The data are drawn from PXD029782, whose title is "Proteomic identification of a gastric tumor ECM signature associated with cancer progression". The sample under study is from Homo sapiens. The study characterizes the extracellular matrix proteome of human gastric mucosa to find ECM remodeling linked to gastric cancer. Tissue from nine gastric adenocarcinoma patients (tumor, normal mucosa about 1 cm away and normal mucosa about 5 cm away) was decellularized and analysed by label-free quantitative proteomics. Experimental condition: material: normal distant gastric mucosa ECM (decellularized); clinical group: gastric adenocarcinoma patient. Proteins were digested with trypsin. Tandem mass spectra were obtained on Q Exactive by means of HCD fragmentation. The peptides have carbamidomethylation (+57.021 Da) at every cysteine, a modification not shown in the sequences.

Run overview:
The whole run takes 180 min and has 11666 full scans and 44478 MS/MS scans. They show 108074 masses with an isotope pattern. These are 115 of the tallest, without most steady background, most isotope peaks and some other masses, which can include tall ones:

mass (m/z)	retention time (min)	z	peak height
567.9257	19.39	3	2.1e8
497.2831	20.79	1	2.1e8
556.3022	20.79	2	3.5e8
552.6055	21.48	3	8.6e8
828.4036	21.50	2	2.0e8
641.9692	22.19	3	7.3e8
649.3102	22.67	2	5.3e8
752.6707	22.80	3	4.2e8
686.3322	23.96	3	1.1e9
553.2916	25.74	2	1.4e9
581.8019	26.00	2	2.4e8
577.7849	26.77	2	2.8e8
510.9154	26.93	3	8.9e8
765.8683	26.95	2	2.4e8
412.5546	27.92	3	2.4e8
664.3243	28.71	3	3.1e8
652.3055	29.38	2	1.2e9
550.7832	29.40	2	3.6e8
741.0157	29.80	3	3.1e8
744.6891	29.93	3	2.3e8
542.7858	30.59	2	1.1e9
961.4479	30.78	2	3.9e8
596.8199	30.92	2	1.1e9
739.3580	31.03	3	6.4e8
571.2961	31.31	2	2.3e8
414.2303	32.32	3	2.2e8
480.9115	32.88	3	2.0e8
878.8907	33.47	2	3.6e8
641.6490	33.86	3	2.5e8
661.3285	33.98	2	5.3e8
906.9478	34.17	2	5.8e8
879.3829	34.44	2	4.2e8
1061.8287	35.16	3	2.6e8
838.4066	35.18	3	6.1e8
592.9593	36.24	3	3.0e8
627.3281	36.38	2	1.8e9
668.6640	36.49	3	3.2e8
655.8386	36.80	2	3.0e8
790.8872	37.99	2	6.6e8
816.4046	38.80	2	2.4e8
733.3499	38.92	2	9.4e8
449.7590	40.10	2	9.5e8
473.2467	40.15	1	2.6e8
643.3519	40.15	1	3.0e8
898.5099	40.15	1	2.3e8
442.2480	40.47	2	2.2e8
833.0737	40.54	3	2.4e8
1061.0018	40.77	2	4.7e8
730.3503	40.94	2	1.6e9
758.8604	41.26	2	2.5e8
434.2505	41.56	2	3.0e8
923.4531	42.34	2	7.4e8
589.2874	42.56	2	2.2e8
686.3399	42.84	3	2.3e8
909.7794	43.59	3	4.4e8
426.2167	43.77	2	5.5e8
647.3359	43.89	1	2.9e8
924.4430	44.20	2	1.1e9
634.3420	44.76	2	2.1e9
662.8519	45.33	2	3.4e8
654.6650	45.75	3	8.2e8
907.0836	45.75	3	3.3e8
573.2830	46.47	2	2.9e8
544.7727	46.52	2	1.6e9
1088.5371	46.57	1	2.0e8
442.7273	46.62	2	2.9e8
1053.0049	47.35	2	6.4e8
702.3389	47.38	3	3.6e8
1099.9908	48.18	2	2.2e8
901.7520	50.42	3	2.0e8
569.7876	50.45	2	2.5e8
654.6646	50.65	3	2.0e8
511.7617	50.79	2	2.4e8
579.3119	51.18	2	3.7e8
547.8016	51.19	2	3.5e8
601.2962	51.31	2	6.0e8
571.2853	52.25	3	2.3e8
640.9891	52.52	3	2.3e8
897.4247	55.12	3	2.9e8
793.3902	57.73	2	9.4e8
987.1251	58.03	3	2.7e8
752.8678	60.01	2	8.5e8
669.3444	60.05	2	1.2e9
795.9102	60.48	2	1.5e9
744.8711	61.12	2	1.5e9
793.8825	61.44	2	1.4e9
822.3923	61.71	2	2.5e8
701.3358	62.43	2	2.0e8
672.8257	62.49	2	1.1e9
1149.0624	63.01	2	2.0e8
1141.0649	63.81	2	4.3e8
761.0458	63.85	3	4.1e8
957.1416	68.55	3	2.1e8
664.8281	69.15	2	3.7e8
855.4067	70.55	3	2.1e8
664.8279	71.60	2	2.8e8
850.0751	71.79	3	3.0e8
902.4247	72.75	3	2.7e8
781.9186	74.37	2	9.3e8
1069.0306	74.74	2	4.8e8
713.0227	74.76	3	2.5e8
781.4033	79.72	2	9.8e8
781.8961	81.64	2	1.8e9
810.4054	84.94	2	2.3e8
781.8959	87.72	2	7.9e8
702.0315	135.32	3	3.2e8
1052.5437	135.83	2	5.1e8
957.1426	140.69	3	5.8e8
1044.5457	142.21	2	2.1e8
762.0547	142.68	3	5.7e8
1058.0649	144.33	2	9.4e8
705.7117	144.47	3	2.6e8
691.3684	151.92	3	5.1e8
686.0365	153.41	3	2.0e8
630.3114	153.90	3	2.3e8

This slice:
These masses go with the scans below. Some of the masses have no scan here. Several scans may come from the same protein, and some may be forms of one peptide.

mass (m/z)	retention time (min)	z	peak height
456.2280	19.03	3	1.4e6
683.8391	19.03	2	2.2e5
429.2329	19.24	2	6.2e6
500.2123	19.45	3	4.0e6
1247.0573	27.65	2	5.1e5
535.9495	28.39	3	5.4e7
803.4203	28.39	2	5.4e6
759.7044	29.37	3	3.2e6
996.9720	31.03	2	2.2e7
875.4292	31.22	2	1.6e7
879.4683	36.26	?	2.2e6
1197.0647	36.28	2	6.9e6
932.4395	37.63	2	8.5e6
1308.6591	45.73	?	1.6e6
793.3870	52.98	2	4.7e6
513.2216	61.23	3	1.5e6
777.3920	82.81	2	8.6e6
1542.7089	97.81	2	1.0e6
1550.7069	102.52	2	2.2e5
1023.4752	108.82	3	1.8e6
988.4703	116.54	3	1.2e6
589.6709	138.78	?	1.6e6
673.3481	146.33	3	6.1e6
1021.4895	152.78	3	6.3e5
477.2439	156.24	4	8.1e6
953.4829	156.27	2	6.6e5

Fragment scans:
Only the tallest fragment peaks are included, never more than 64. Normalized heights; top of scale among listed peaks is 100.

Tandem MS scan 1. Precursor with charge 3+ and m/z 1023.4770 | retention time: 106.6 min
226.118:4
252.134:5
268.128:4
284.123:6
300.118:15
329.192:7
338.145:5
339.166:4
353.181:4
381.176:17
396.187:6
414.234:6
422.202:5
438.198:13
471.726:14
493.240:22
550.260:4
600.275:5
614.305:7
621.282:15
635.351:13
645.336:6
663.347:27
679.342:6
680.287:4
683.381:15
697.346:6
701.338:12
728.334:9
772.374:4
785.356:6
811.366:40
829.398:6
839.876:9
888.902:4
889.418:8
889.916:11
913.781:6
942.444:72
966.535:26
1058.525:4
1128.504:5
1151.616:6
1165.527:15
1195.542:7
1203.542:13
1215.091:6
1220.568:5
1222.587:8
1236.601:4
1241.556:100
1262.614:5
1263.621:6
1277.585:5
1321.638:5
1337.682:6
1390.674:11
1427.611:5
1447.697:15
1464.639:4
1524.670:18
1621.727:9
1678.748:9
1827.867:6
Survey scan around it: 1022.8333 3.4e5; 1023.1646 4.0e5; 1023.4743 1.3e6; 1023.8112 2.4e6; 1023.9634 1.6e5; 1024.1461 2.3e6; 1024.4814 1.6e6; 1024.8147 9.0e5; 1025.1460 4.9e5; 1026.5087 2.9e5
Shortlist:
1) GLP[Oxidation]GPPGAP[Oxidation]GPQGFQGPPGEP[Oxidation]GEP[Oxidation]GASGPMGPR (0.20)
2) GLPGPP[Oxidation]GAP[Oxidation]GPQGFQGPPGEP[Oxidation]GEP[Oxidation]GASGPMGPR (0.20)
3) something else (0.60)
The site of the modification is ambiguous.
From: Collagen alpha-1(I) chain (COL1A1, P02452), if the peptide is right
Marked peaks, assuming the first: 1241.56 = y_13 | 942.44 = y_10 | 811.37 = y_17++ | 663.35 = b_8 | 493.24 = internal-P[Oxidation]GPPGA | 1524.67 = y_16 | 381.18 = internal-PPGE | 300.12 = internal-GEP[Oxidation] | 1447.70 = b_16 | 621.28 = y_13++ | 471.73 = y_10++ | 1203.54 = y_25++ | 635.35 = a_8 | 701.34 = y_7 | 1390.67 = b_15 | 839.88 = y_18++ | 1621.73 = y_17 | 1678.75 = y_18 | 614.31 = y_6 | 329.19 = y_3 | 284.12 = internal-PGE | 396.19 = internal-P[Oxidation]GPQ | 1827.87 = b_20 | 829.40 = y_9 | 1263.62 = b_14 isotope | 645.34 = b_8-H2O | 1262.61 = b_14 | 422.20 = internal-P[Oxidation]GPPG | 1128.50 = y_12 | 1427.61 = y_15 | 252.13 = internal-GPP | 600.28 = internal-P[Oxidation]GPQGF | 339.17 = internal-PGAP[Oxidation] | 1058.53 = b_12 | 772.37 = y_8 | 226.12 = internal-PQ | 268.13 = internal-P[Oxidation]GP

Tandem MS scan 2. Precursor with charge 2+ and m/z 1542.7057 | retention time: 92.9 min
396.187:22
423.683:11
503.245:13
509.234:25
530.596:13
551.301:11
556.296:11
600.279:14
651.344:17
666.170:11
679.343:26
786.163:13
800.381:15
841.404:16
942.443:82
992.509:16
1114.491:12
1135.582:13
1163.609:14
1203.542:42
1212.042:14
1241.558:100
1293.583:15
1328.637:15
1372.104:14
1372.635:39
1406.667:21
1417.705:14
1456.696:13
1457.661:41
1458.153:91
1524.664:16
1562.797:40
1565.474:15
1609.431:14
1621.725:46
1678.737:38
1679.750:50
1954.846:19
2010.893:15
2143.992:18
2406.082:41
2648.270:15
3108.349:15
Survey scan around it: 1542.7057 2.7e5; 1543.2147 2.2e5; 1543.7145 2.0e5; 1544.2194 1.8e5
Shortlist:
1) GLP[Oxidation]GPP[Oxidation]GAP[Oxidation]GPQGFQGPPGEP[Oxidation]GEPGASGPM[Oxidation]GPR (0.20)
2) GLP[Oxidation]GP[Oxidation]PGAP[Oxidation]GPQGFQGPPGEP[Oxidation]GEP[Oxidation]GASGPMGPR (0.15)
3) something else (0.65)
The site of the modification is ambiguous.
From: Collagen alpha-1(I) chain (COL1A1, P02452), if the peptide is right
Marked peaks, assuming the first: 1241.56 = y_13 | 1458.15 = y_31++ isotope | 942.44 = y_10 | 1679.75 = y_18 isotope | 1621.73 = y_17 | 1203.54 = y_25++ | 1457.66 = y_31++ | 2406.08 = y_25 | 1372.64 = y_29++ | 1678.74 = y_18 | 679.34 = b_8 | 509.23 = internal-P[Oxidation]GPP[Oxidation]GA | 396.19 = internal-P[Oxidation]GPQ | 1406.67 = b_15 | 651.34 = a_8 | 1524.66 = y_16 | 2010.89 = y_21 | 600.28 = internal-P[Oxidation]GPQGF

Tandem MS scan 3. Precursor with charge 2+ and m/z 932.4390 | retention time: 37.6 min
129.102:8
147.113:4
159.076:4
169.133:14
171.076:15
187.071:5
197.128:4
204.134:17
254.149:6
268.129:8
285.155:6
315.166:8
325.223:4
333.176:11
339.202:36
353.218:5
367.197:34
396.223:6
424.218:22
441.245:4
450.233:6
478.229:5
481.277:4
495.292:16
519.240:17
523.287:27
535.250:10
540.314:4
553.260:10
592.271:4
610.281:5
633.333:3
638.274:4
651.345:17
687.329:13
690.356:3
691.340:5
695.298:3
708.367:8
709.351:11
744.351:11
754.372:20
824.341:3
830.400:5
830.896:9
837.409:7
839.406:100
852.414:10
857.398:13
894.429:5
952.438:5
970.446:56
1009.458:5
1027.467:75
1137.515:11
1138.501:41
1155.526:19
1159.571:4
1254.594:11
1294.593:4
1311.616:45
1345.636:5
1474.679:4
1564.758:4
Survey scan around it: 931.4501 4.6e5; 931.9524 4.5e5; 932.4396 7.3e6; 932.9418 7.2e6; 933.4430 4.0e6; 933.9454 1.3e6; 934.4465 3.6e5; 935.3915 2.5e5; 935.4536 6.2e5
Shortlist:
1) GEP[Oxidation]GPVGVQGP[Oxidation]P[Oxidation]GPAGEEGK (0.90)
From: Collagen alpha-1(I) chain (COL1A1, P02452)
Marked peaks: 839.41 = y_18++ | 1027.47 = y_11 | 970.45 = y_10 | 1311.62 = y_14 | 1138.50 = y_12-NH3 | 367.20 = internal-P[Oxidation]GPV | 523.29 = internal-P[Oxidation]GPVGV | 424.22 = internal-P[Oxidation]GPVG | 754.37 = y_16++ | 1155.53 = y_12 | 204.13 = y_2 | 519.24 = y_5 | 171.08 = internal-P[Oxidation]G | 169.13 = internal-PV-CO | 857.40 = y_9 | 687.33 = y_7 | 1254.59 = y_13 | 744.35 = y_8 | 709.35 = b_8 | 1137.52 = y_12-H2O | 333.18 = y_3 | 535.25 = b_6-H2O | 553.26 = b_6 | 830.90 = y_18-NH3++ | 268.13 = internal-P[Oxidation]GP | 315.17 = y_3-H2O | 129.10 = y_1-H2O | 837.41 = b_9 | 285.16 = internal-GVQ | 254.15 = internal-GPV | 187.07 = b_2 | 1009.46 = y_11-H2O | 353.22 = internal-PVGV | 691.34 = b_8-H2O | 952.44 = y_10-H2O | 830.40 = y_18-H2O++ | 1345.64 = b_15 | 610.28 = b_7 | 894.43 = b_10 | 1564.76 = y_17 | 592.27 = b_7-H2O | 197.13 = internal-PV | 147.11 = y_1 | 159.08 = a_2 | 481.28 = internal-PVGVQ | 1294.59 = y_14-NH3

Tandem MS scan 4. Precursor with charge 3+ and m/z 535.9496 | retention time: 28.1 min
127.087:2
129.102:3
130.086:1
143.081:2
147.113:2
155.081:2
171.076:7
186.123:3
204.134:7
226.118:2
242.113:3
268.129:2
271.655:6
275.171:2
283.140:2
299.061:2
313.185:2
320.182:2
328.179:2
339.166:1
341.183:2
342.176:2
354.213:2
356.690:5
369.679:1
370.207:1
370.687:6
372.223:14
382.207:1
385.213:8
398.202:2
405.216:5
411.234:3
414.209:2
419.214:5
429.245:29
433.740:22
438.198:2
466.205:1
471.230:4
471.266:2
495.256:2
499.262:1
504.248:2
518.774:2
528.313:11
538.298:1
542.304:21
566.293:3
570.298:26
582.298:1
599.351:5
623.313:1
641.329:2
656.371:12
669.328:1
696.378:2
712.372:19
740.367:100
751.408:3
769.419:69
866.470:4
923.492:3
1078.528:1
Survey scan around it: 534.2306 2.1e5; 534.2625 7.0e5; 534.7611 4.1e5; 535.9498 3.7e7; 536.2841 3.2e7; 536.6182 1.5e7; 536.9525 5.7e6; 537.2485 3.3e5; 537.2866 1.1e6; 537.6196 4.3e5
Shortlist:
1) AGERGVP[Oxidation]GPP[Oxidation]GAVGPAGK (0.90)
From: Collagen alpha-1(I) chain (COL1A1, P02452)
Marked peaks: 740.37 = b_8 | 769.42 = y_9 | 429.25 = y_5 | 570.30 = b_6 | 433.74 = y_10++ | 542.30 = a_6 | 712.37 = a_8 | 372.22 = y_4 | 656.37 = y_8 | 528.31 = y_6 | 385.21 = y_9++ | 171.08 = internal-P[Oxidation]G | 204.13 = y_2 | 370.69 = b_8++ | 599.35 = y_7 | 419.21 = b_9++ | 471.23 = b_5 | 866.47 = y_10 | 129.10 = y_1-H2O | 923.49 = y_11 | 242.11 = internal-P[Oxidation]GA | 186.12 = y_2-H2O | 354.21 = y_4-H2O | 414.21 = b_4 | 155.08 = internal-GP | 226.12 = internal-GPA | 143.08 = internal-P[Oxidation]G-CO | 127.09 = internal-GP-CO | 342.18 = b_7++ | 268.13 = internal-P[Oxidation]GP | 518.77 = y_12++ | 283.14 = internal-GPAG | 398.20 = internal-P[Oxidation]GAVG | 504.25 = b_11++ | 438.20 = internal-P[Oxidation]GPP[Oxidation]G | 341.18 = internal-P[Oxidation]GAV | 495.26 = internal-PP[Oxidation]GAVG | 147.11 = y_1 | 275.17 = y_3 | 130.09 = y_1-NH3 | 339.17 = internal-PP[Oxidation]GA | 1078.53 = b_12

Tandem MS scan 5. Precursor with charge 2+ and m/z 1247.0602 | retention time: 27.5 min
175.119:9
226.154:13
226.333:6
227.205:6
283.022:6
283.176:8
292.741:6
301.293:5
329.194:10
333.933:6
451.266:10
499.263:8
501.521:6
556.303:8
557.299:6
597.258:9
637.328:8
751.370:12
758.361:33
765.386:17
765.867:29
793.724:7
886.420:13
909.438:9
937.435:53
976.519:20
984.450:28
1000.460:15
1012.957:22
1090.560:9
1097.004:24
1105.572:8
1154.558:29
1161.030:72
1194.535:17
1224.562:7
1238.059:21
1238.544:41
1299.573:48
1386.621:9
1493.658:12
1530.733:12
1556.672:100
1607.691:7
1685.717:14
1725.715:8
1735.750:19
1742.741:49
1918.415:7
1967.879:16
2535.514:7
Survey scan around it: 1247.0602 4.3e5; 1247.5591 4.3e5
Shortlist:
1) GDAGPAGPKGEP[Oxidation]GSP[Oxidation]GENGAP[Oxidation]GQMGPR (0.65)
2) GDAGPAGPKGEP[Oxidation]GSP[Oxidation]GENGAPGQM[Oxidation]GPR (0.05)
3) something else (0.30)
The site of the modification is ambiguous.
From: Collagen alpha-1(I) chain (COL1A1, P02452), if the peptide is right
Marked peaks, assuming the first: 1556.67 = y_16 | 1161.03 = y_25++ | 937.44 = b_11 | 1742.74 = y_18 | 1299.57 = y_13 | 1238.54 = prec-NH3++ | 758.36 = y_7 | 984.45 = y_20++ | 1097.00 = y_23++ | 1012.96 = y_21++ | 1238.06 = prec-H2O++ | 1735.75 = b_20 | 1194.54 = b_14 | 1967.88 = y_20 | 1000.46 = y_10 | 1685.72 = y_17 | 226.15 = internal-PK | 886.42 = y_9 | 1493.66 = b_17 | 751.37 = b_9 | 451.27 = internal-PAGPK | 329.19 = y_3 | 909.44 = a_11 | 175.12 = y_1 | 283.18 = internal-GPK | 1725.72 = y_18-NH3 | 1607.69 = b_18

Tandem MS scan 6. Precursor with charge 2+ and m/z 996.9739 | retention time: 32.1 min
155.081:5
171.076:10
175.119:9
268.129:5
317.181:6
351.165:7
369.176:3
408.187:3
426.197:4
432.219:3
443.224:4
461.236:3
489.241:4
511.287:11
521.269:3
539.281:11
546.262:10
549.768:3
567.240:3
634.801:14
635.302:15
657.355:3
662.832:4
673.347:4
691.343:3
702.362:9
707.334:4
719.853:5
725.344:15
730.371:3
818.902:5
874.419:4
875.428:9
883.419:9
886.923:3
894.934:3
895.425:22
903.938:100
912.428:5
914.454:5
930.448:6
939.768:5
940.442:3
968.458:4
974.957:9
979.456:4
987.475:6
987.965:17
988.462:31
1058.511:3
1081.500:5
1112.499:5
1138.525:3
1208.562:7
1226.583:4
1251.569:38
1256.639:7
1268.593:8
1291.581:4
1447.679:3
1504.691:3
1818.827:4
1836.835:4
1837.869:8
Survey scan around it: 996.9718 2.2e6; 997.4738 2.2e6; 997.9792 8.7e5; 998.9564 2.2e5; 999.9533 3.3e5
Shortlist:
1) GEP[Oxidation]GPTGLP[Oxidation]GPP[Oxidation]GERGGP[Oxidation]GSR (0.70)
2) something else (0.30)
From: Collagen alpha-1(I) chain (COL1A1, P02452), if the peptide is right
Marked peaks: 903.94 = y_19++ | 1251.57 = y_13-NH3 | 988.46 = prec-NH3++ | 987.97 = prec-H2O++ | 725.34 = b_8 | 635.30 = y_13++ isotope | 634.80 = y_13++ | 539.28 = internal-P[Oxidation]GPTGL | 546.26 = y_6 | 171.08 = internal-P[Oxidation]G | 175.12 = y_1 | 702.36 = y_7 | 1268.59 = y_13 | 818.90 = y_17++ | 268.13 = internal-P[Oxidation]GP | 1081.50 = y_11-NH3 | 155.08 = internal-GP | 719.85 = y_15++ | 1291.58 = b_14 | 707.33 = b_8-H2O | 489.24 = y_5 | 426.20 = internal-P[Oxidation]GPTG | 968.46 = y_20++ | 1818.83 = b_20 | 1138.53 = y_12-NH3 | 1504.69 = b_16 | 894.93 = y_19-H2O++ | 691.34 = y_14++ | 369.18 = internal-P[Oxidation]GPT | 567.24 = internal-P[Oxidation]GPP[Oxidation]GE | 549.77 = y_11++ | 1447.68 = b_15 | 432.22 = y_4

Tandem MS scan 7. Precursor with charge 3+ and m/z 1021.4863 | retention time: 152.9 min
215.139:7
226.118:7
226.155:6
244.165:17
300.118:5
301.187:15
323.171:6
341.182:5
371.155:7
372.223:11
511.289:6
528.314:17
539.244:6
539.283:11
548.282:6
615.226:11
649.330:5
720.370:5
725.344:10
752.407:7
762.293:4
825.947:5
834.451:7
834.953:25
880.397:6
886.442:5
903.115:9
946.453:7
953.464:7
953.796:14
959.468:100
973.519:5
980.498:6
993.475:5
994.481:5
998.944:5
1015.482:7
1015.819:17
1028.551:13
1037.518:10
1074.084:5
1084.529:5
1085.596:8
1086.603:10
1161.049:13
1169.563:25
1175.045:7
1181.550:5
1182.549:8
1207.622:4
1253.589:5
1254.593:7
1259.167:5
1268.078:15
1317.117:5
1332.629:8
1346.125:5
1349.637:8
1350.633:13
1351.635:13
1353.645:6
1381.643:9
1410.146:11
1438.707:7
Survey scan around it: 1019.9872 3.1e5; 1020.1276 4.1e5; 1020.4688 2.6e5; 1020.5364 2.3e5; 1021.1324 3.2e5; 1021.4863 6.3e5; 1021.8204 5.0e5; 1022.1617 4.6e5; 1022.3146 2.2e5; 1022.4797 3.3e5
Shortlist:
1) GEP[Oxidation]GPTGLP[Oxidation]GPP[Oxidation]GERGGP[Oxidation]GSRGFP[Oxidation]GADGVAGPK (0.35)
2) something else (0.65)
From: Collagen alpha-1(I) chain (COL1A1, P02452), if the peptide is right
Marked peaks: 959.47 = y_31+++ | 1169.56 = y_25++ | 1015.82 = prec-NH3+++ | 244.17 = y_2 | 528.31 = y_6 | 1268.08 = b_27++ | 301.19 = y_3 | 1161.05 = y_25-NH3++ | 372.22 = y_4 | 539.28 = internal-P[Oxidation]GPTGL | 1410.15 = b_31++ | 725.34 = b_8 | 1381.64 = b_30++ | 1175.05 = b_25++ | 1438.71 = y_31++ | 226.12 = internal-AGP | 1015.48 = prec-H2O+++ | 511.29 = y_6-NH3 | 226.16 = y_2-H2O | 300.12 = b_3 | 1346.13 = b_29++ | 341.18 = internal-GLP[Oxidation]G | 1084.53 = y_23++ | 886.44 = y_19++

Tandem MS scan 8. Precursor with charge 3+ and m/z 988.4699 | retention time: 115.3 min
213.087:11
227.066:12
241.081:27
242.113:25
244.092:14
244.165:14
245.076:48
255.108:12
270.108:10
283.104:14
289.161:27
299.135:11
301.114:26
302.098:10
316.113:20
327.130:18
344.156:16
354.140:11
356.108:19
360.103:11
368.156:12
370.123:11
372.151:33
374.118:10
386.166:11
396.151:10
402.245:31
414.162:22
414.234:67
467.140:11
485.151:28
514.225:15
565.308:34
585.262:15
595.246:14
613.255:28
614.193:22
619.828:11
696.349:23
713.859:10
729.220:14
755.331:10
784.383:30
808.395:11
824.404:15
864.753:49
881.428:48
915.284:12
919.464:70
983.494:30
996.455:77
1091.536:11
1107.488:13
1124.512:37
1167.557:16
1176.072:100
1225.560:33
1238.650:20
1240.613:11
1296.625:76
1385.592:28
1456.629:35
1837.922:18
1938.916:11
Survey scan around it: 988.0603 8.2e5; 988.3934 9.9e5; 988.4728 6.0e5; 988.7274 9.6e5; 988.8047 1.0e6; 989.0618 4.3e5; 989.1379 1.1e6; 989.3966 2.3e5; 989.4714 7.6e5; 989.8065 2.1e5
Shortlist:
1) GDAGAP[Oxidation]GAP[Oxidation]GSQGAP[Oxidation]GLQGMP[Oxidation]GERGAAGLP[Oxidation]GPK (0.35)
2) something else (0.65)
From: Collagen alpha-1(I) chain (COL1A1, P02452), if the peptide is right
Marked peaks: 1176.07 = y_25++ | 1296.63 = y_28++ | 919.46 = y_19++ | 414.23 = y_4 | 372.15 = b_5 | 983.49 = y_21++ | 613.26 = b_8 | 301.11 = b_4 | 242.11 = internal-GAP[Oxidation] | 1238.65 = y_13 | 1837.92 = y_19 | 1167.56 = y_25-NH3++ | 344.16 = a_5 | 585.26 = a_8 | 514.23 = internal-P[Oxidation]GSQGA | 283.10 = b_4-H2O | 244.09 = b_3 | 244.17 = y_2 | 595.25 = b_8-H2O | 386.17 = internal-P[Oxidation]GSQ | 354.14 = b_5-H2O | 299.14 = internal-GAP[Oxidation]G | 619.83 = y_13++ | 713.86 = y_15++

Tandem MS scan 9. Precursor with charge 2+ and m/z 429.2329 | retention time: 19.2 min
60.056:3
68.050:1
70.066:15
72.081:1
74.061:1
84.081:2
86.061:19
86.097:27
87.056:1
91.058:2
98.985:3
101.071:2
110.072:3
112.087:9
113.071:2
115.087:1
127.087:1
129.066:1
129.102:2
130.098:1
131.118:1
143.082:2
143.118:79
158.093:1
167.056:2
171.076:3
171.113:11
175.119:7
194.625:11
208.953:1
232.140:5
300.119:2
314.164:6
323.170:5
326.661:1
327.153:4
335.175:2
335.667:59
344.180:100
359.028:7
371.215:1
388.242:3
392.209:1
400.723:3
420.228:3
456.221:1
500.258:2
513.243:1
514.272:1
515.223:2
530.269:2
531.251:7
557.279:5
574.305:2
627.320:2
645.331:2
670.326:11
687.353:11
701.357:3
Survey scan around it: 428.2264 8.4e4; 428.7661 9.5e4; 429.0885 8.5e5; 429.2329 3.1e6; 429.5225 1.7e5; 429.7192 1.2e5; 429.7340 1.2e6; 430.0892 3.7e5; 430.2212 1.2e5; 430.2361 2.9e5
Shortlist:
1) GLP[Oxidation]GERGR (0.90)
From: Collagen alpha-1(I) chain (COL1A1, P02452) (or a close relative)
Marked peaks: 344.18 = y_6++ | 143.12 = a_2 | 335.67 = y_6-NH3++ | 86.10 = L/I immonium | 70.07 = P immonium | 687.35 = y_6 | 171.11 = b_2 | 670.33 = y_6-NH3 | 112.09 = R-NH3 immonium | 175.12 = y_1 | 323.17 = b_4-H2O | 557.28 = y_5-NH3 | 232.14 = y_2 | 400.72 = y_7++ | 420.23 = prec-H2O++ | 171.08 = internal-P[Oxidation]G | 388.24 = y_3 | 574.31 = y_5 | 335.18 = y_6-H2O++ | 300.12 = internal-P[Oxidation]GE | 143.08 = internal-P[Oxidation]G-CO | 500.26 = y_4-NH3 | 371.22 = y_3-NH3 | 513.24 = internal-P[Oxidation]GERG | 456.22 = internal-P[Oxidation]GER | 158.09 = y_1-NH3 | 392.21 = y_7-NH3++

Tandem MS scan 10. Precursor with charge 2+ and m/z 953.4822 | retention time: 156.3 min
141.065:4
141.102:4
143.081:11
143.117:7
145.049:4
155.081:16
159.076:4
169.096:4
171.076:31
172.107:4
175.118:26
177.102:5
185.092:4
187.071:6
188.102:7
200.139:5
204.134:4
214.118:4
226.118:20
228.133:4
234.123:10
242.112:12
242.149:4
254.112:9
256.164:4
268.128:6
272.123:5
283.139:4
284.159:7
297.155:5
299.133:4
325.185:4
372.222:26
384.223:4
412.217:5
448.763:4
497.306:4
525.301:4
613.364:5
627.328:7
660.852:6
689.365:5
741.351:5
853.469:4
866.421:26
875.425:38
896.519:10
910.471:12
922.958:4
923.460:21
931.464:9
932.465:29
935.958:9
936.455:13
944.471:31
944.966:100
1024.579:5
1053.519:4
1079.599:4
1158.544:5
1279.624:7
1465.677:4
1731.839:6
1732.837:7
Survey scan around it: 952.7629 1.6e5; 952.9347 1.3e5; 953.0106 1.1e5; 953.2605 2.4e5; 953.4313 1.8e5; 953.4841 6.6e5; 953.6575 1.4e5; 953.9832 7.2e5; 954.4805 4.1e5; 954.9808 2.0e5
Shortlist:
1) RGARGEP[Oxidation]GPTGLP[Oxidation]GPP[Oxidation]GER (0.30)
2) something else (0.70)
From: Collagen alpha-1(I) chain (COL1A1, P02452), if the peptide is right
Marked peaks: 944.97 = prec-NH3++ | 875.43 = y_18++ | 944.47 = prec-H2O++ | 175.12 = y_1 | 866.42 = b_18++ | 1732.84 = b_18 isotope | 1279.62 = y_13 | 284.16 = internal-GLP[Oxidation] | 627.33 = b_6 | 268.13 = internal-P[Oxidation]GP | 1731.84 = b_18 | 741.35 = y_7 | 1465.68 = y_15

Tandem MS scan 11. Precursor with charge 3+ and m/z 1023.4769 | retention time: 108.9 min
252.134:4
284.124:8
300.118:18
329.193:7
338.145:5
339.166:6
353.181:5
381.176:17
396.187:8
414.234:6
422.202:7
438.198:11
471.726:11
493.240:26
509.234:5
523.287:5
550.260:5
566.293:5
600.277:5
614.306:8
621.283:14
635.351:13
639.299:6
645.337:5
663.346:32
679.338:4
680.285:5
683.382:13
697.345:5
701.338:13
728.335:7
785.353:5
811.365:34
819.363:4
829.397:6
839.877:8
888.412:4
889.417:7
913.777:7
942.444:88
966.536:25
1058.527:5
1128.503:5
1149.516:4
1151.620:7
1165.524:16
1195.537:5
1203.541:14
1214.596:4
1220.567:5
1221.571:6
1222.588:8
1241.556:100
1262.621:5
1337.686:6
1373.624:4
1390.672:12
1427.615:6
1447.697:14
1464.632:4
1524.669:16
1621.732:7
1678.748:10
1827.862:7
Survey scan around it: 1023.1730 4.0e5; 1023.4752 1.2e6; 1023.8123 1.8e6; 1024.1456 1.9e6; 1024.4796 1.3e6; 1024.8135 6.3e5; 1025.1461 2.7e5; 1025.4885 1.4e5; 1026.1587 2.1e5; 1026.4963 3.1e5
Shortlist:
1) GLPGPP[Oxidation]GAP[Oxidation]GPQGFQGPPGEP[Oxidation]GEP[Oxidation]GASGPMGPR (0.15)
2) GLP[Oxidation]GPPGAP[Oxidation]GPQGFQGPPGEP[Oxidation]GEP[Oxidation]GASGPMGPR (0.15)
3) something else (0.70)
The site of the modification is ambiguous.
From: Collagen alpha-1(I) chain (COL1A1, P02452), if the peptide is right
Marked peaks, assuming the first: 1241.56 = y_13 | 942.44 = y_10 | 811.37 = y_17++ | 663.35 = b_8 | 493.24 = internal-PGPP[Oxidation]GA | 300.12 = internal-GEP[Oxidation] | 381.18 = internal-PPGE | 1524.67 = y_16 | 1447.70 = b_16 | 621.28 = y_13++ | 1203.54 = y_25++ | 635.35 = a_8 | 701.34 = y_7 | 1390.67 = b_15 | 471.73 = y_10++ | 1678.75 = y_18 | 614.31 = y_6 | 396.19 = internal-P[Oxidation]GPQ | 839.88 = y_18++ | 284.12 = internal-PGE | 1621.73 = y_17 | 329.19 = y_3 | 1827.86 = b_20 | 422.20 = internal-PGPP[Oxidation]G | 339.17 = internal-PP[Oxidation]GA | 829.40 = y_9 | 1427.62 = y_15 | 645.34 = b_8-H2O | 1128.50 = y_12 | 1262.62 = b_14 | 600.28 = internal-P[Oxidation]GPQGF | 509.23 = internal-PP[Oxidation]GAP[Oxidation]G | 1058.53 = b_12 | 252.13 = internal-PGP

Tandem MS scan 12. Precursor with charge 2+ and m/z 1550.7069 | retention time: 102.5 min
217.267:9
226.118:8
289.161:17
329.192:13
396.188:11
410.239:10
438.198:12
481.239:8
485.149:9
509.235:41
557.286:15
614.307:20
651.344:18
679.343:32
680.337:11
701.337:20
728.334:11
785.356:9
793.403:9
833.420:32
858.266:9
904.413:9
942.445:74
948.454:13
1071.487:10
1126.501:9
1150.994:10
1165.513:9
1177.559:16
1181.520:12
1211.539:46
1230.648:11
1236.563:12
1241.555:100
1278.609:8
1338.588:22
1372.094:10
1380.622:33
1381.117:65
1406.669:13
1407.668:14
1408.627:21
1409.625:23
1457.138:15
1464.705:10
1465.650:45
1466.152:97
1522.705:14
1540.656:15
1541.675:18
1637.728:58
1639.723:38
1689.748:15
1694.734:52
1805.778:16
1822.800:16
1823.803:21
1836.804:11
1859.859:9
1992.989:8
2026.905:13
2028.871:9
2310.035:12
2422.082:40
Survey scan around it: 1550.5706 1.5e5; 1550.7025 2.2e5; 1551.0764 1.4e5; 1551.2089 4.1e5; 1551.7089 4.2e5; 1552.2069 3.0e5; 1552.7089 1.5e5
Shortlist:
1) GLP[Oxidation]GPP[Oxidation]GAPGP[Oxidation]QGFQGPP[Oxidation]GEP[Oxidation]GEP[Oxidation]GASGPMGPR (0.40)
2) GLP[Oxidation]GP[Oxidation]PGAP[Oxidation]GPQGFQGPP[Oxidation]GEP[Oxidation]GEP[Oxidation]GASGPMGPR (0.30)
3) something else (0.30)
The site of the modification is ambiguous.
From: Collagen alpha-1(I) chain (COL1A1, P02452), if the peptide is right
Marked peaks, assuming the first: 1241.56 = y_13 | 1466.15 = y_31++ isotope | 942.45 = y_10 | 1381.12 = y_29++ isotope | 1637.73 = y_17 | 1694.73 = y_18 | 1211.54 = y_25++ | 1465.65 = y_31++ | 509.24 = internal-P[Oxidation]GPP[Oxidation]GA | 2422.08 = y_25 | 1380.62 = y_29++ | 833.42 = b_10 | 679.34 = b_8 | 1409.63 = y_15-H2O | 1823.80 = y_19 isotope | 614.31 = y_6 | 701.34 = y_7 | 651.34 = a_8 | 1805.78 = y_19-NH3 | 1822.80 = y_19 | 557.29 = y_5 | 1457.14 = y_31-NH3++ | 1540.66 = y_16 | 1407.67 = b_15 isotope | 329.19 = y_3 | 2026.91 = y_21 | 1406.67 = b_15 | 438.20 = internal-P[Oxidation]GPP[Oxidation]G | 396.19 = internal-PGP[Oxidation]Q | 1071.49 = y_11 | 1372.09 = y_29-NH3++ | 1859.86 = b_20 | 226.12 = internal-GAP | 1278.61 = b_14

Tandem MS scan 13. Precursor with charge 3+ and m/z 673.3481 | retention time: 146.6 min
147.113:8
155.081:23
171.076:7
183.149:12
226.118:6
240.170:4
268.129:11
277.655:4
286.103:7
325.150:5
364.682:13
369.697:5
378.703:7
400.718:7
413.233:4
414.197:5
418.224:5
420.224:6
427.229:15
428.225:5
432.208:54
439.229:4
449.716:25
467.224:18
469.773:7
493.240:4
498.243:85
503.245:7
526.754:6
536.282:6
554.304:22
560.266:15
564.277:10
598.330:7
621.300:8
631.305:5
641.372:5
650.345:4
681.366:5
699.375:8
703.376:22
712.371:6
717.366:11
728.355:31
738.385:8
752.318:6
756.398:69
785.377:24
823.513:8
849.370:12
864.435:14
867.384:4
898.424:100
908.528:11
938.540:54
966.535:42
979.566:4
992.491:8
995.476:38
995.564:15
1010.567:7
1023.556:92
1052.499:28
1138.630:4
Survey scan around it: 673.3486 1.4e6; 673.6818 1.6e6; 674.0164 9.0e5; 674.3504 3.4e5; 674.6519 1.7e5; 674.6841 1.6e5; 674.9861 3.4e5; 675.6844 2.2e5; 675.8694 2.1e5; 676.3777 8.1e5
Shortlist:
1) DGVRGLTGPIGPP[Oxidation]GPAGAP[Oxidation]GDK (0.75)
2) something else (0.25)
From: Collagen alpha-1(I) chain (COL1A1, P02452), if the peptide is right
Marked peaks: 898.42 = y_10 | 1023.56 = b_11 | 498.24 = y_11++ | 756.40 = b_8 | 432.21 = y_4 | 938.54 = a_10 | 966.54 = b_10 | 995.48 = y_11 | 728.36 = y_8 | 1052.50 = y_12 | 449.72 = y_10++ | 785.38 = y_9 | 155.08 = internal-GP | 467.22 = internal-P[Oxidation]GPAGA | 560.27 = y_6 | 427.23 = b_9++ | 995.56 = a_11 | 364.68 = y_8++ | 268.13 = internal-GPP[Oxidation] | 738.39 = b_8-H2O | 699.38 = b_7 | 147.11 = y_1 | 503.25 = y_5 | 171.08 = internal-P[Oxidation]G | 598.33 = b_6 | 378.70 = b_8++ | 286.10 = internal-P[Oxidation]GD | 526.75 = y_12++ | 226.12 = internal-GPA | 428.23 = b_4 | 418.22 = b_9-H2O++ | 631.31 = y_7 | 414.20 = y_4-H2O | 325.15 = internal-GPP[Oxidation]G | 681.37 = b_7-H2O | 369.70 = b_8-H2O++ | 493.24 = internal-PP[Oxidation]GPAG

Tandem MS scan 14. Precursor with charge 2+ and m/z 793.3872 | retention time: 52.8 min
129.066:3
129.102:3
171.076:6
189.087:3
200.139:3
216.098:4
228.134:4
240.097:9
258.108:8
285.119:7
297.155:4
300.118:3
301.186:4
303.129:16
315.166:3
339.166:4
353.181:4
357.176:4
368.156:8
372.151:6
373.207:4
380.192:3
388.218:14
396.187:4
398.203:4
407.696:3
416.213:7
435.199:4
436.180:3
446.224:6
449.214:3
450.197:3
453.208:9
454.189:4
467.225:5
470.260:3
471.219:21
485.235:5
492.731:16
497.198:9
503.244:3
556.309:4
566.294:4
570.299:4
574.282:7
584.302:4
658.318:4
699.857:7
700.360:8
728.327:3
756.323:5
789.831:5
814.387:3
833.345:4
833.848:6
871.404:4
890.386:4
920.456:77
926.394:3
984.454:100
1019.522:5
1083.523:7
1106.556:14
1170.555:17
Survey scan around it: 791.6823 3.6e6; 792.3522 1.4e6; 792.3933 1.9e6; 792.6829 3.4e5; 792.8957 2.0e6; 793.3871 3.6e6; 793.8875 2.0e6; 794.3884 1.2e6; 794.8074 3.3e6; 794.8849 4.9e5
Shortlist:
1) STGGISVP[Oxidation]GPM[Oxidation]GPSGPR (0.55)
2) STGGISVP[Oxidation]GP[Oxidation]MGPSGPR (0.15)
3) something else (0.30)
The site of the modification is ambiguous.
From: Collagen alpha-1(I) chain (COL1A1, P02452), if the peptide is right
Marked peaks, assuming the first: 984.45 = y_10 | 920.46 = y_10-CH4SO | 303.13 = b_4 | 492.73 = y_10++ | 388.22 = a_5 | 1106.56 = y_12-CH4SO | 1083.52 = y_11 | 416.21 = b_5 | 285.12 = b_4-H2O | 171.08 = b_2-H2O | 485.24 = b_6-H2O | 1019.52 = y_11-CH4SO | 357.18 = internal-SVP[Oxidation]G | 398.20 = b_5-H2O | 570.30 = y_6 | 584.30 = b_7-H2O | 871.40 = y_9 | 216.10 = internal-TGG | 339.17 = internal-PSGP | 228.13 = internal-GGI | 407.70 = y_8++ | 189.09 = b_2 | 503.24 = b_6 | 814.39 = y_8 | 315.17 = internal-GGIS

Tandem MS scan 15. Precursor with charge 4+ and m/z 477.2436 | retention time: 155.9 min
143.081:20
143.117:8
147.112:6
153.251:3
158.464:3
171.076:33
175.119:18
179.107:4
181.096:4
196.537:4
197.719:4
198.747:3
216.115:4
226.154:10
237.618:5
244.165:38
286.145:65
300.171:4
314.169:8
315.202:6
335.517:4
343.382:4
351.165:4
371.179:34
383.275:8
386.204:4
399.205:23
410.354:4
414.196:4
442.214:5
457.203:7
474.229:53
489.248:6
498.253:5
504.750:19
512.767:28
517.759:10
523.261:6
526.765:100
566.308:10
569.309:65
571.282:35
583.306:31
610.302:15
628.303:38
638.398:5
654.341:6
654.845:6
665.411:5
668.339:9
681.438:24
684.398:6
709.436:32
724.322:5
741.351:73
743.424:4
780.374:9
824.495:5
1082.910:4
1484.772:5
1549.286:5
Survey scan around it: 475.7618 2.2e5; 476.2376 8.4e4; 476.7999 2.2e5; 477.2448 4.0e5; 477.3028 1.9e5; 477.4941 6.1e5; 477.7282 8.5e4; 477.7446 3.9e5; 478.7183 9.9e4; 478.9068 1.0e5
Shortlist:
1) RGARGEP[Oxidation]GPTGLP[Oxidation]GPP[Oxidation]GER (0.70)
2) something else (0.30)
From: Collagen alpha-1(I) chain (COL1A1, P02452), if the peptide is right
Marked peaks: 526.77 = b_11++ | 741.35 = y_7 | 286.15 = y_5++ | 474.23 = y_4 | 628.30 = y_6 | 571.28 = y_5 | 371.18 = y_7++ | 171.08 = internal-P[Oxidation]G | 583.31 = b_12++ | 399.21 = b_8++ | 143.08 = internal-P[Oxidation]G-CO | 175.12 = y_1 | 610.30 = b_6-NH3 | 517.76 = b_11-H2O++ | 668.34 = b_14++ | 780.37 = b_8-NH3 | 314.17 = b_6++ | 457.20 = y_4-NH3 | 489.25 = b_10-H2O++ | 498.25 = b_10++ | 724.32 = y_7-NH3 | 237.62 = y_4++ | 181.10 = y_3++

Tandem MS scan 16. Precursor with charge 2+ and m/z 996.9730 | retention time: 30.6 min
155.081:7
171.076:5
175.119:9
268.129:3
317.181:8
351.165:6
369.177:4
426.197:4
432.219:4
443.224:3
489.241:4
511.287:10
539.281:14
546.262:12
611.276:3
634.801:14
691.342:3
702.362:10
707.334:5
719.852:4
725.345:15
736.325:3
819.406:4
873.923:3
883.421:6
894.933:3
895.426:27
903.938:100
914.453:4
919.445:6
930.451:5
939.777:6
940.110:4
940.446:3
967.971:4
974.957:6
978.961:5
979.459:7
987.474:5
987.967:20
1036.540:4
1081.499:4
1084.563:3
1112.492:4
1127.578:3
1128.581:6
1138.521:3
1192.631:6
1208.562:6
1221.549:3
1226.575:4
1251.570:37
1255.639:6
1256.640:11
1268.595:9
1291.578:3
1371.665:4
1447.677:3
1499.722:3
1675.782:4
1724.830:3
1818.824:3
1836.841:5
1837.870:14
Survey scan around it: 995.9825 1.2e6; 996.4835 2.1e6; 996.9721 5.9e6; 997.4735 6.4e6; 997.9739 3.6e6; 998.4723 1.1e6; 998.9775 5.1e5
Shortlist:
1) GEP[Oxidation]GPTGLP[Oxidation]GPP[Oxidation]GERGGP[Oxidation]GSR (0.65)
2) something else (0.35)
From: Collagen alpha-1(I) chain (COL1A1, P02452), if the peptide is right
Marked peaks: 903.94 = y_19++ | 1251.57 = y_13-NH3 | 987.97 = prec-H2O++ | 725.35 = b_8 | 634.80 = y_13++ | 539.28 = internal-P[Oxidation]GPTGL | 546.26 = y_6 | 702.36 = y_7 | 1268.60 = y_13 | 175.12 = y_1 | 155.08 = internal-GP | 171.08 = internal-P[Oxidation]G | 707.33 = b_8-H2O | 719.85 = y_15++ | 426.20 = internal-P[Oxidation]GPTG | 1081.50 = y_11-NH3 | 369.18 = internal-P[Oxidation]GPT | 432.22 = y_4 | 489.24 = y_5 | 894.93 = y_19-H2O++ | 691.34 = y_14++ | 268.13 = internal-P[Oxidation]GP | 1291.58 = b_14 | 1818.82 = b_20 | 1138.52 = y_12-NH3 | 1447.68 = b_15

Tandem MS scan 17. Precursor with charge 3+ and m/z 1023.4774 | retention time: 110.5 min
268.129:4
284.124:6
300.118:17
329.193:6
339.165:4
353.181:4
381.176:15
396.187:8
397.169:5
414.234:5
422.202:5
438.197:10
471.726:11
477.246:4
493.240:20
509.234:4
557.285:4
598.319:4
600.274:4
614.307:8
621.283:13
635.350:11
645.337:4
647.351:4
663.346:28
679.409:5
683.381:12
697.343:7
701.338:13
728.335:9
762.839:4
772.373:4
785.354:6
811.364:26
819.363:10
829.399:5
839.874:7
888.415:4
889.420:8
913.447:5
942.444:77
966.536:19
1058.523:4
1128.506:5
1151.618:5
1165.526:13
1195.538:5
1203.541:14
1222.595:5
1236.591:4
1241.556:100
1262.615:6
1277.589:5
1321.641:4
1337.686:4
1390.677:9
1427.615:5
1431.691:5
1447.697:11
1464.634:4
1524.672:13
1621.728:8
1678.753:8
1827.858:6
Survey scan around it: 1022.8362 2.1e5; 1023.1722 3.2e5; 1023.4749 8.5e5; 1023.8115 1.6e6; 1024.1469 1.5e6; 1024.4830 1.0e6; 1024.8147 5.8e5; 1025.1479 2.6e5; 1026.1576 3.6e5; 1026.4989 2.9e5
Shortlist:
1) GLPGPP[Oxidation]GAP[Oxidation]GPQGFQGPPGEP[Oxidation]GEP[Oxidation]GASGPMGPR (0.65)
2) something else (0.35)
From: Collagen alpha-1(I) chain (COL1A1, P02452), if the peptide is right
Marked peaks: 1241.56 = y_13 | 942.44 = y_10 | 663.35 = b_8 | 811.36 = y_17++ | 493.24 = internal-PGPP[Oxidation]GA | 300.12 = internal-GEP[Oxidation] | 381.18 = internal-PPGE | 1203.54 = y_25++ | 1524.67 = y_16 | 621.28 = y_13++ | 701.34 = y_7 | 1447.70 = b_16 | 635.35 = a_8 | 471.73 = y_10++ | 1390.68 = b_15 | 1678.75 = y_18 | 1621.73 = y_17 | 614.31 = y_6 | 396.19 = internal-P[Oxidation]GPQ | 839.87 = y_18++ | 1827.86 = b_20 | 1262.62 = b_14 | 284.12 = internal-PGE | 329.19 = y_3 | 1128.51 = y_12 | 397.17 = internal-PGEP[Oxidation] | 829.40 = y_9 | 1427.62 = y_15 | 422.20 = internal-PGPP[Oxidation]G | 645.34 = b_8-H2O | 339.17 = internal-PP[Oxidation]GA | 600.27 = internal-P[Oxidation]GPQGF | 268.13 = internal-GPP[Oxidation] | 762.84 = y_16++ | 509.23 = internal-PP[Oxidation]GAP[Oxidation]G | 772.37 = y_8 | 557.29 = y_5 | 1058.52 = b_12

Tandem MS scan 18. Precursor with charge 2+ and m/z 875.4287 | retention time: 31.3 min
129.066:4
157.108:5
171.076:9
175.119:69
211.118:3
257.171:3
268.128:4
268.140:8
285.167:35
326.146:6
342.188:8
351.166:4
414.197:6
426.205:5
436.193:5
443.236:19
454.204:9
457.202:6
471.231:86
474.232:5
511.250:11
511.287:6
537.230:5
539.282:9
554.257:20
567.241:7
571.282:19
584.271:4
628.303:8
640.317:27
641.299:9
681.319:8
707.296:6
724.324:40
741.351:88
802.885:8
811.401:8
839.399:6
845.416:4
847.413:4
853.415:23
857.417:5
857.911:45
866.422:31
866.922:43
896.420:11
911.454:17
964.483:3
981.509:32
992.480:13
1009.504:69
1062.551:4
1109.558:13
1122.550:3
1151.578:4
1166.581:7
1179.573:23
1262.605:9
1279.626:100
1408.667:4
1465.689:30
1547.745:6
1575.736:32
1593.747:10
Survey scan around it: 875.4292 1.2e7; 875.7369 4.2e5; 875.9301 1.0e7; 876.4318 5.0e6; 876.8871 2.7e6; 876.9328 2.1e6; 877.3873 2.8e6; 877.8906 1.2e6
Shortlist:
1) GARGEP[Oxidation]GPTGLP[Oxidation]GPP[Oxidation]GER (0.75)
2) something else (0.25)
From: Collagen alpha-1(I) chain (COL1A1, P02452), if the peptide is right
Marked peaks: 1279.63 = y_13 | 741.35 = y_7 | 471.23 = b_5 | 1009.50 = b_11 | 175.12 = y_1 | 866.92 = prec-NH3++ | 724.32 = y_7-NH3 | 285.17 = b_3 | 1575.74 = b_17 | 981.51 = a_11 | 866.42 = prec-H2O++ | 1465.69 = y_15 | 640.32 = y_13++ | 1179.57 = b_13 | 554.26 = y_5-NH3 | 571.28 = y_5 | 443.24 = a_5 | 911.45 = y_9 | 1109.56 = y_11 | 992.48 = b_11-NH3 | 896.42 = b_10 | 641.30 = b_7 | 454.20 = b_5-NH3 | 539.28 = internal-P[Oxidation]GPTGL | 171.08 = internal-P[Oxidation]G | 1262.61 = y_13-NH3 | 802.89 = y_16-NH3++ | 628.30 = y_6 | 342.19 = b_4 | 811.40 = y_16++ | 268.14 = b_3-NH3 | 567.24 = internal-P[Oxidation]GPP[Oxidation]GE | 1166.58 = y_12 | 457.20 = y_4-NH3 | 1547.75 = a_17 | 839.40 = b_9 | 474.23 = y_4 | 157.11 = y_1-H2O | 129.07 = b_2 | 1408.67 = y_14 | 1151.58 = a_13 | 268.13 = internal-P[Oxidation]GP | 257.17 = a_3 | 1122.55 = b_12

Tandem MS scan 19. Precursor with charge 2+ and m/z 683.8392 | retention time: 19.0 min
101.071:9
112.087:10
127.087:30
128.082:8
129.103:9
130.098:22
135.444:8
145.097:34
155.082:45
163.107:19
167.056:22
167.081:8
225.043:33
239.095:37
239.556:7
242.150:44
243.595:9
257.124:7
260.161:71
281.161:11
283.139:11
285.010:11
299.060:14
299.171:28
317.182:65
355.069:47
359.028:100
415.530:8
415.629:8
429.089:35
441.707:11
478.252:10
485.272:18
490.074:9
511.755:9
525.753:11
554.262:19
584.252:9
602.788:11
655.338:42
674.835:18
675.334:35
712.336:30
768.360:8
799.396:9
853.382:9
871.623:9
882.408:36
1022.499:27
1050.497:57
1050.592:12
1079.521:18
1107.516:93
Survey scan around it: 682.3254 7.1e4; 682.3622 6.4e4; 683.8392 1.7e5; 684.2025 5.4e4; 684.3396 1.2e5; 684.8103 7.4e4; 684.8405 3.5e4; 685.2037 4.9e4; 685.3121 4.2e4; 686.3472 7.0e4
Shortlist: unknown

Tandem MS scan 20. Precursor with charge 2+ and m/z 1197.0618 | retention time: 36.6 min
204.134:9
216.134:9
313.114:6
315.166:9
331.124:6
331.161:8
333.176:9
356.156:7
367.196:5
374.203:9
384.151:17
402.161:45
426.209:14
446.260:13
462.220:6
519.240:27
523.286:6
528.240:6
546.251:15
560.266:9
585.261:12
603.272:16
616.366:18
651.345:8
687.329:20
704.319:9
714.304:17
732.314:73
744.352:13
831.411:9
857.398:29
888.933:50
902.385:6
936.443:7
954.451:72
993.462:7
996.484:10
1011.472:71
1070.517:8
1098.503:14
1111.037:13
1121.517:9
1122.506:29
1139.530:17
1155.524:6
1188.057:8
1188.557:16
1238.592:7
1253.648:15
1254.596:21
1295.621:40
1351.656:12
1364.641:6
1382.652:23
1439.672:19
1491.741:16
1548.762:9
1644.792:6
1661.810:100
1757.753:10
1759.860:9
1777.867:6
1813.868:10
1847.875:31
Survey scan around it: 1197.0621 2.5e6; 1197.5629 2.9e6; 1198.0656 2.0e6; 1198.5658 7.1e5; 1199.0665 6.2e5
Shortlist: unidentified

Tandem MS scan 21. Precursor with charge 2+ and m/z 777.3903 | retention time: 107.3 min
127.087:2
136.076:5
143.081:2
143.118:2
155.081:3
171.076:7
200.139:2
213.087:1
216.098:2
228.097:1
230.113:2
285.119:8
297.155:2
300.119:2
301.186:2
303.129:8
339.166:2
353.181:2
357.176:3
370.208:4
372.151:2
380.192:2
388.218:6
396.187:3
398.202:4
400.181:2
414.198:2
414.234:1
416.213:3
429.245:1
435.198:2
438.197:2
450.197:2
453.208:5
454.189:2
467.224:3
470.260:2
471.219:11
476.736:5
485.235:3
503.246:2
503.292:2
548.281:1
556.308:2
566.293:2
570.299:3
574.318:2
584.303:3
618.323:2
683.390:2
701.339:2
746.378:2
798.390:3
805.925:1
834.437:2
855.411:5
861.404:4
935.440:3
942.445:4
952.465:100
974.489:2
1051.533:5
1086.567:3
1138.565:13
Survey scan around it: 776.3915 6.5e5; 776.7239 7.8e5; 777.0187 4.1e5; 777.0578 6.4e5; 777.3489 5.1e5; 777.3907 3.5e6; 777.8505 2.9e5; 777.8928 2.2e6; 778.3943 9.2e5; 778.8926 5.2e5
Shortlist:
1) STGGISVPGPMGPSGPR (0.99)
From: Collagen alpha-1(I) chain (COL1A1, P02452)
Marked peaks: 952.47 = y_10 | 285.12 = b_4-H2O | 303.13 = b_4 | 171.08 = b_2-H2O | 388.22 = a_5 | 855.41 = y_9 | 1051.53 = y_11 | 476.74 = y_10++ | 398.20 = b_5-H2O | 798.39 = y_8 | 935.44 = y_10-NH3 | 416.21 = b_5 | 155.08 = internal-PG | 570.30 = y_6 | 485.24 = b_6-H2O | 584.30 = b_7-H2O | 701.34 = y_7 | 127.09 = internal-PG-CO | 216.10 = internal-TGG | 503.25 = b_6 | 339.17 = internal-PSGP | 228.10 = b_3-H2O

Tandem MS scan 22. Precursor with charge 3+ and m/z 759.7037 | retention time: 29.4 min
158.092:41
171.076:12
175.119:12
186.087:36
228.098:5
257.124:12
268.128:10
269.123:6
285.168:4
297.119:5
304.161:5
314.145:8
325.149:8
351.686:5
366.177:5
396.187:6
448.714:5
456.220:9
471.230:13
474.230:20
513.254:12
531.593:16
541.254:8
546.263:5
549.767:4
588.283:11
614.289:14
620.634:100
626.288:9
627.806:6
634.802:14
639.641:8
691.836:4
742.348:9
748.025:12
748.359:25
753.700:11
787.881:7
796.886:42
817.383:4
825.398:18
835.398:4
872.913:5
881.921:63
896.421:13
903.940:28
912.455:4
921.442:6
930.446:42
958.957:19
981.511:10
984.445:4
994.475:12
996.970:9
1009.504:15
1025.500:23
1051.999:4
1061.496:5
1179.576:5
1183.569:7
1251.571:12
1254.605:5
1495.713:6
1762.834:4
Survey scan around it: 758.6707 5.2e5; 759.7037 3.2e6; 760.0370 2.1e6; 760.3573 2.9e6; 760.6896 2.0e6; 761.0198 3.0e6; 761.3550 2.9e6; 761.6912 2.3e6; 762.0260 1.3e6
Shortlist:
1) GARGEP[Oxidation]GPTGLP[Oxidation]GPP[Oxidation]GERGGP[Oxidation]GSR (0.35)
2) something else (0.65)
From: Collagen alpha-1(I) chain (COL1A1, P02452), if the peptide is right
Marked peaks: 158.09 = y_1-NH3 | 903.94 = y_19++ | 1009.50 = b_11 | 634.80 = y_13++ | 896.42 = b_10 | 471.23 = b_5 | 175.12 = y_1 | 1251.57 = y_13-NH3 | 753.70 = prec-H2O+++ | 268.13 = internal-P[Oxidation]GP | 981.51 = a_11 | 996.97 = y_21++ | 456.22 = internal-RGEP[Oxidation] | 626.29 = y_13-NH3++ | 541.25 = y_11-NH3++ | 325.15 = internal-GPP[Oxidation]G | 228.10 = internal-GGP[Oxidation] | 1179.58 = b_13 | 546.26 = y_6 | 351.69 = y_7++ | 448.71 = b_10++ | 1052.00 = b_23++ | 984.45 = y_10-NH3 | 285.17 = b_3 | 549.77 = y_11++

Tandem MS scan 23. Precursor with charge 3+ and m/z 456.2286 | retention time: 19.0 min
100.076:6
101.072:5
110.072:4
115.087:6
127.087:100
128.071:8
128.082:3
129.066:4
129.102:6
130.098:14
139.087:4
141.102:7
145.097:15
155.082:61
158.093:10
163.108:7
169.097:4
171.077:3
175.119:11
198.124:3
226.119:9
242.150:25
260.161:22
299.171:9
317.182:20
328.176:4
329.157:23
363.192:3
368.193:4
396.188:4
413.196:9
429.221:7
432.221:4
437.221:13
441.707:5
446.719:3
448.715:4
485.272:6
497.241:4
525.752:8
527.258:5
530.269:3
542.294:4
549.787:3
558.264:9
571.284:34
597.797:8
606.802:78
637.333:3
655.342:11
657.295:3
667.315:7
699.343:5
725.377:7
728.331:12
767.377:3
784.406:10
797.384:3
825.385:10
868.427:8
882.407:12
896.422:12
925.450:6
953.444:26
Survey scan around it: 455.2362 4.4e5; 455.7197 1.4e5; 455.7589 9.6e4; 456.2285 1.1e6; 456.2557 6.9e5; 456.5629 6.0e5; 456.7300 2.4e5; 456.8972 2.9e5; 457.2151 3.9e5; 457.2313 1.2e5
Shortlist:
1) GPAGERGSP[Oxidation]GPAGP[Oxidation]K (0.75)
2) something else (0.25)
From: Collagen alpha-1(I) chain (COL1A1, P02452), if the peptide is right
Marked peaks: 127.09 = a_2 | 606.80 = y_13++ | 155.08 = b_2 | 571.28 = y_12++ | 242.15 = y_2-H2O | 260.16 = y_2 | 317.18 = y_3 | 437.22 = y_14+++ | 882.41 = b_10 | 655.34 = y_7 | 825.39 = b_9 | 413.20 = b_9++ | 226.12 = b_3 | 299.17 = y_3-H2O | 525.75 = b_12++ | 597.80 = y_13-H2O++ | 141.10 = internal-PA-CO | 485.27 = y_5 | 129.10 = y_1-H2O | 101.07 = internal-AG-CO | 441.71 = b_10++ | 129.07 = internal-AG | 396.19 = internal-P[Oxidation]GPAG | 169.10 = internal-PA | 542.29 = y_6 | 328.18 = y_7++ | 171.08 = internal-P[Oxidation]G | 198.12 = a_3

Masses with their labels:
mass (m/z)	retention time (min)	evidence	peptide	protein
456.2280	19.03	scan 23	GPAGERGSP[Oxidation]GPAGP[Oxidation]K (uncertain)	COL1A1, if the peptide is right
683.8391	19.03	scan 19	no label	-
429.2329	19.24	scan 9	GLP[Oxidation]GERGR	COL1A1 (or a close relative)
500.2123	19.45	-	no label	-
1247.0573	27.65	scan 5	GDAGPAGPKGEP[Oxidation]GSP[Oxidation]GENGAP[Oxidation]GQMGPR (uncertain)	COL1A1, if the peptide is right
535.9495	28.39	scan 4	AGERGVP[Oxidation]GPP[Oxidation]GAVGPAGK	COL1A1
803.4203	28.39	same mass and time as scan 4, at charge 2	AGERGVP[Oxidation]GPP[Oxidation]GAVGPAGK	COL1A1
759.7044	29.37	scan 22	GARGEP[Oxidation]GPTGLP[Oxidation]GPP[Oxidation]GERGGP[Oxidation]GSR (only a guess)	COL1A1, if the peptide is right
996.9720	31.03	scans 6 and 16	GEP[Oxidation]GPTGLP[Oxidation]GPP[Oxidation]GERGGP[Oxidation]GSR (uncertain)	COL1A1, if the peptide is right
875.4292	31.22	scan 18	GARGEP[Oxidation]GPTGLP[Oxidation]GPP[Oxidation]GER (uncertain)	COL1A1, if the peptide is right
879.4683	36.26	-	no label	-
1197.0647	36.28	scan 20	no label	-
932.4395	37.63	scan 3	GEP[Oxidation]GPVGVQGP[Oxidation]P[Oxidation]GPAGEEGK	COL1A1
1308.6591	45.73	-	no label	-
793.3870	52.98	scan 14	STGGISVP[Oxidation]GPM[Oxidation]GPSGPR (uncertain)	COL1A1, if the peptide is right
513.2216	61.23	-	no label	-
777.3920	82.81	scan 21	STGGISVPGPMGPSGPR	COL1A1
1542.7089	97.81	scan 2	GLP[Oxidation]GPP[Oxidation]GAP[Oxidation]GPQGFQGPPGEP[Oxidation]GEPGASGPM[Oxidation]GPR (only a guess)	COL1A1, if the peptide is right
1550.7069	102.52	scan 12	GLP[Oxidation]GPP[Oxidation]GAPGP[Oxidation]QGFQGPP[Oxidation]GEP[Oxidation]GEP[Oxidation]GASGPMGPR (only a guess)	COL1A1, if the peptide is right
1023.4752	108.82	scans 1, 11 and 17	GLPGPP[Oxidation]GAP[Oxidation]GPQGFQGPPGEP[Oxidation]GEP[Oxidation]GASGPMGPR (uncertain)	COL1A1, if the peptide is right
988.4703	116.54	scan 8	GDAGAP[Oxidation]GAP[Oxidation]GSQGAP[Oxidation]GLQGMP[Oxidation]GERGAAGLP[Oxidation]GPK (only a guess)	COL1A1, if the peptide is right
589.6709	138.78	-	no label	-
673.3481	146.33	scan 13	DGVRGLTGPIGPP[Oxidation]GPAGAP[Oxidation]GDK (uncertain)	COL1A1, if the peptide is right
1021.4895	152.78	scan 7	GEP[Oxidation]GPTGLP[Oxidation]GPP[Oxidation]GERGGP[Oxidation]GSRGFP[Oxidation]GADGVAGPK (only a guess)	COL1A1, if the peptide is right
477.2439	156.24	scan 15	RGARGEP[Oxidation]GPTGLP[Oxidation]GPP[Oxidation]GER (uncertain)	COL1A1, if the peptide is right
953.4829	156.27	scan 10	RGARGEP[Oxidation]GPTGLP[Oxidation]GPP[Oxidation]GER (only a guess)	COL1A1, if the peptide is right

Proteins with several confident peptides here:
- Scans 3, 4, 9 and 21: 4 peptides of Collagen alpha-1(I) chain (COL1A1, P02452). These scans cover residues 171-187, 305-312, 449-468 and 595-612 of its 1464 residues. 1 of the peptides could also come from a close relative. Scans 1, 2, 5, 6, 7, 8, 10, 11, 12, 13, 14, 15, 16, 17, 18, 22 and 23 may belong here too.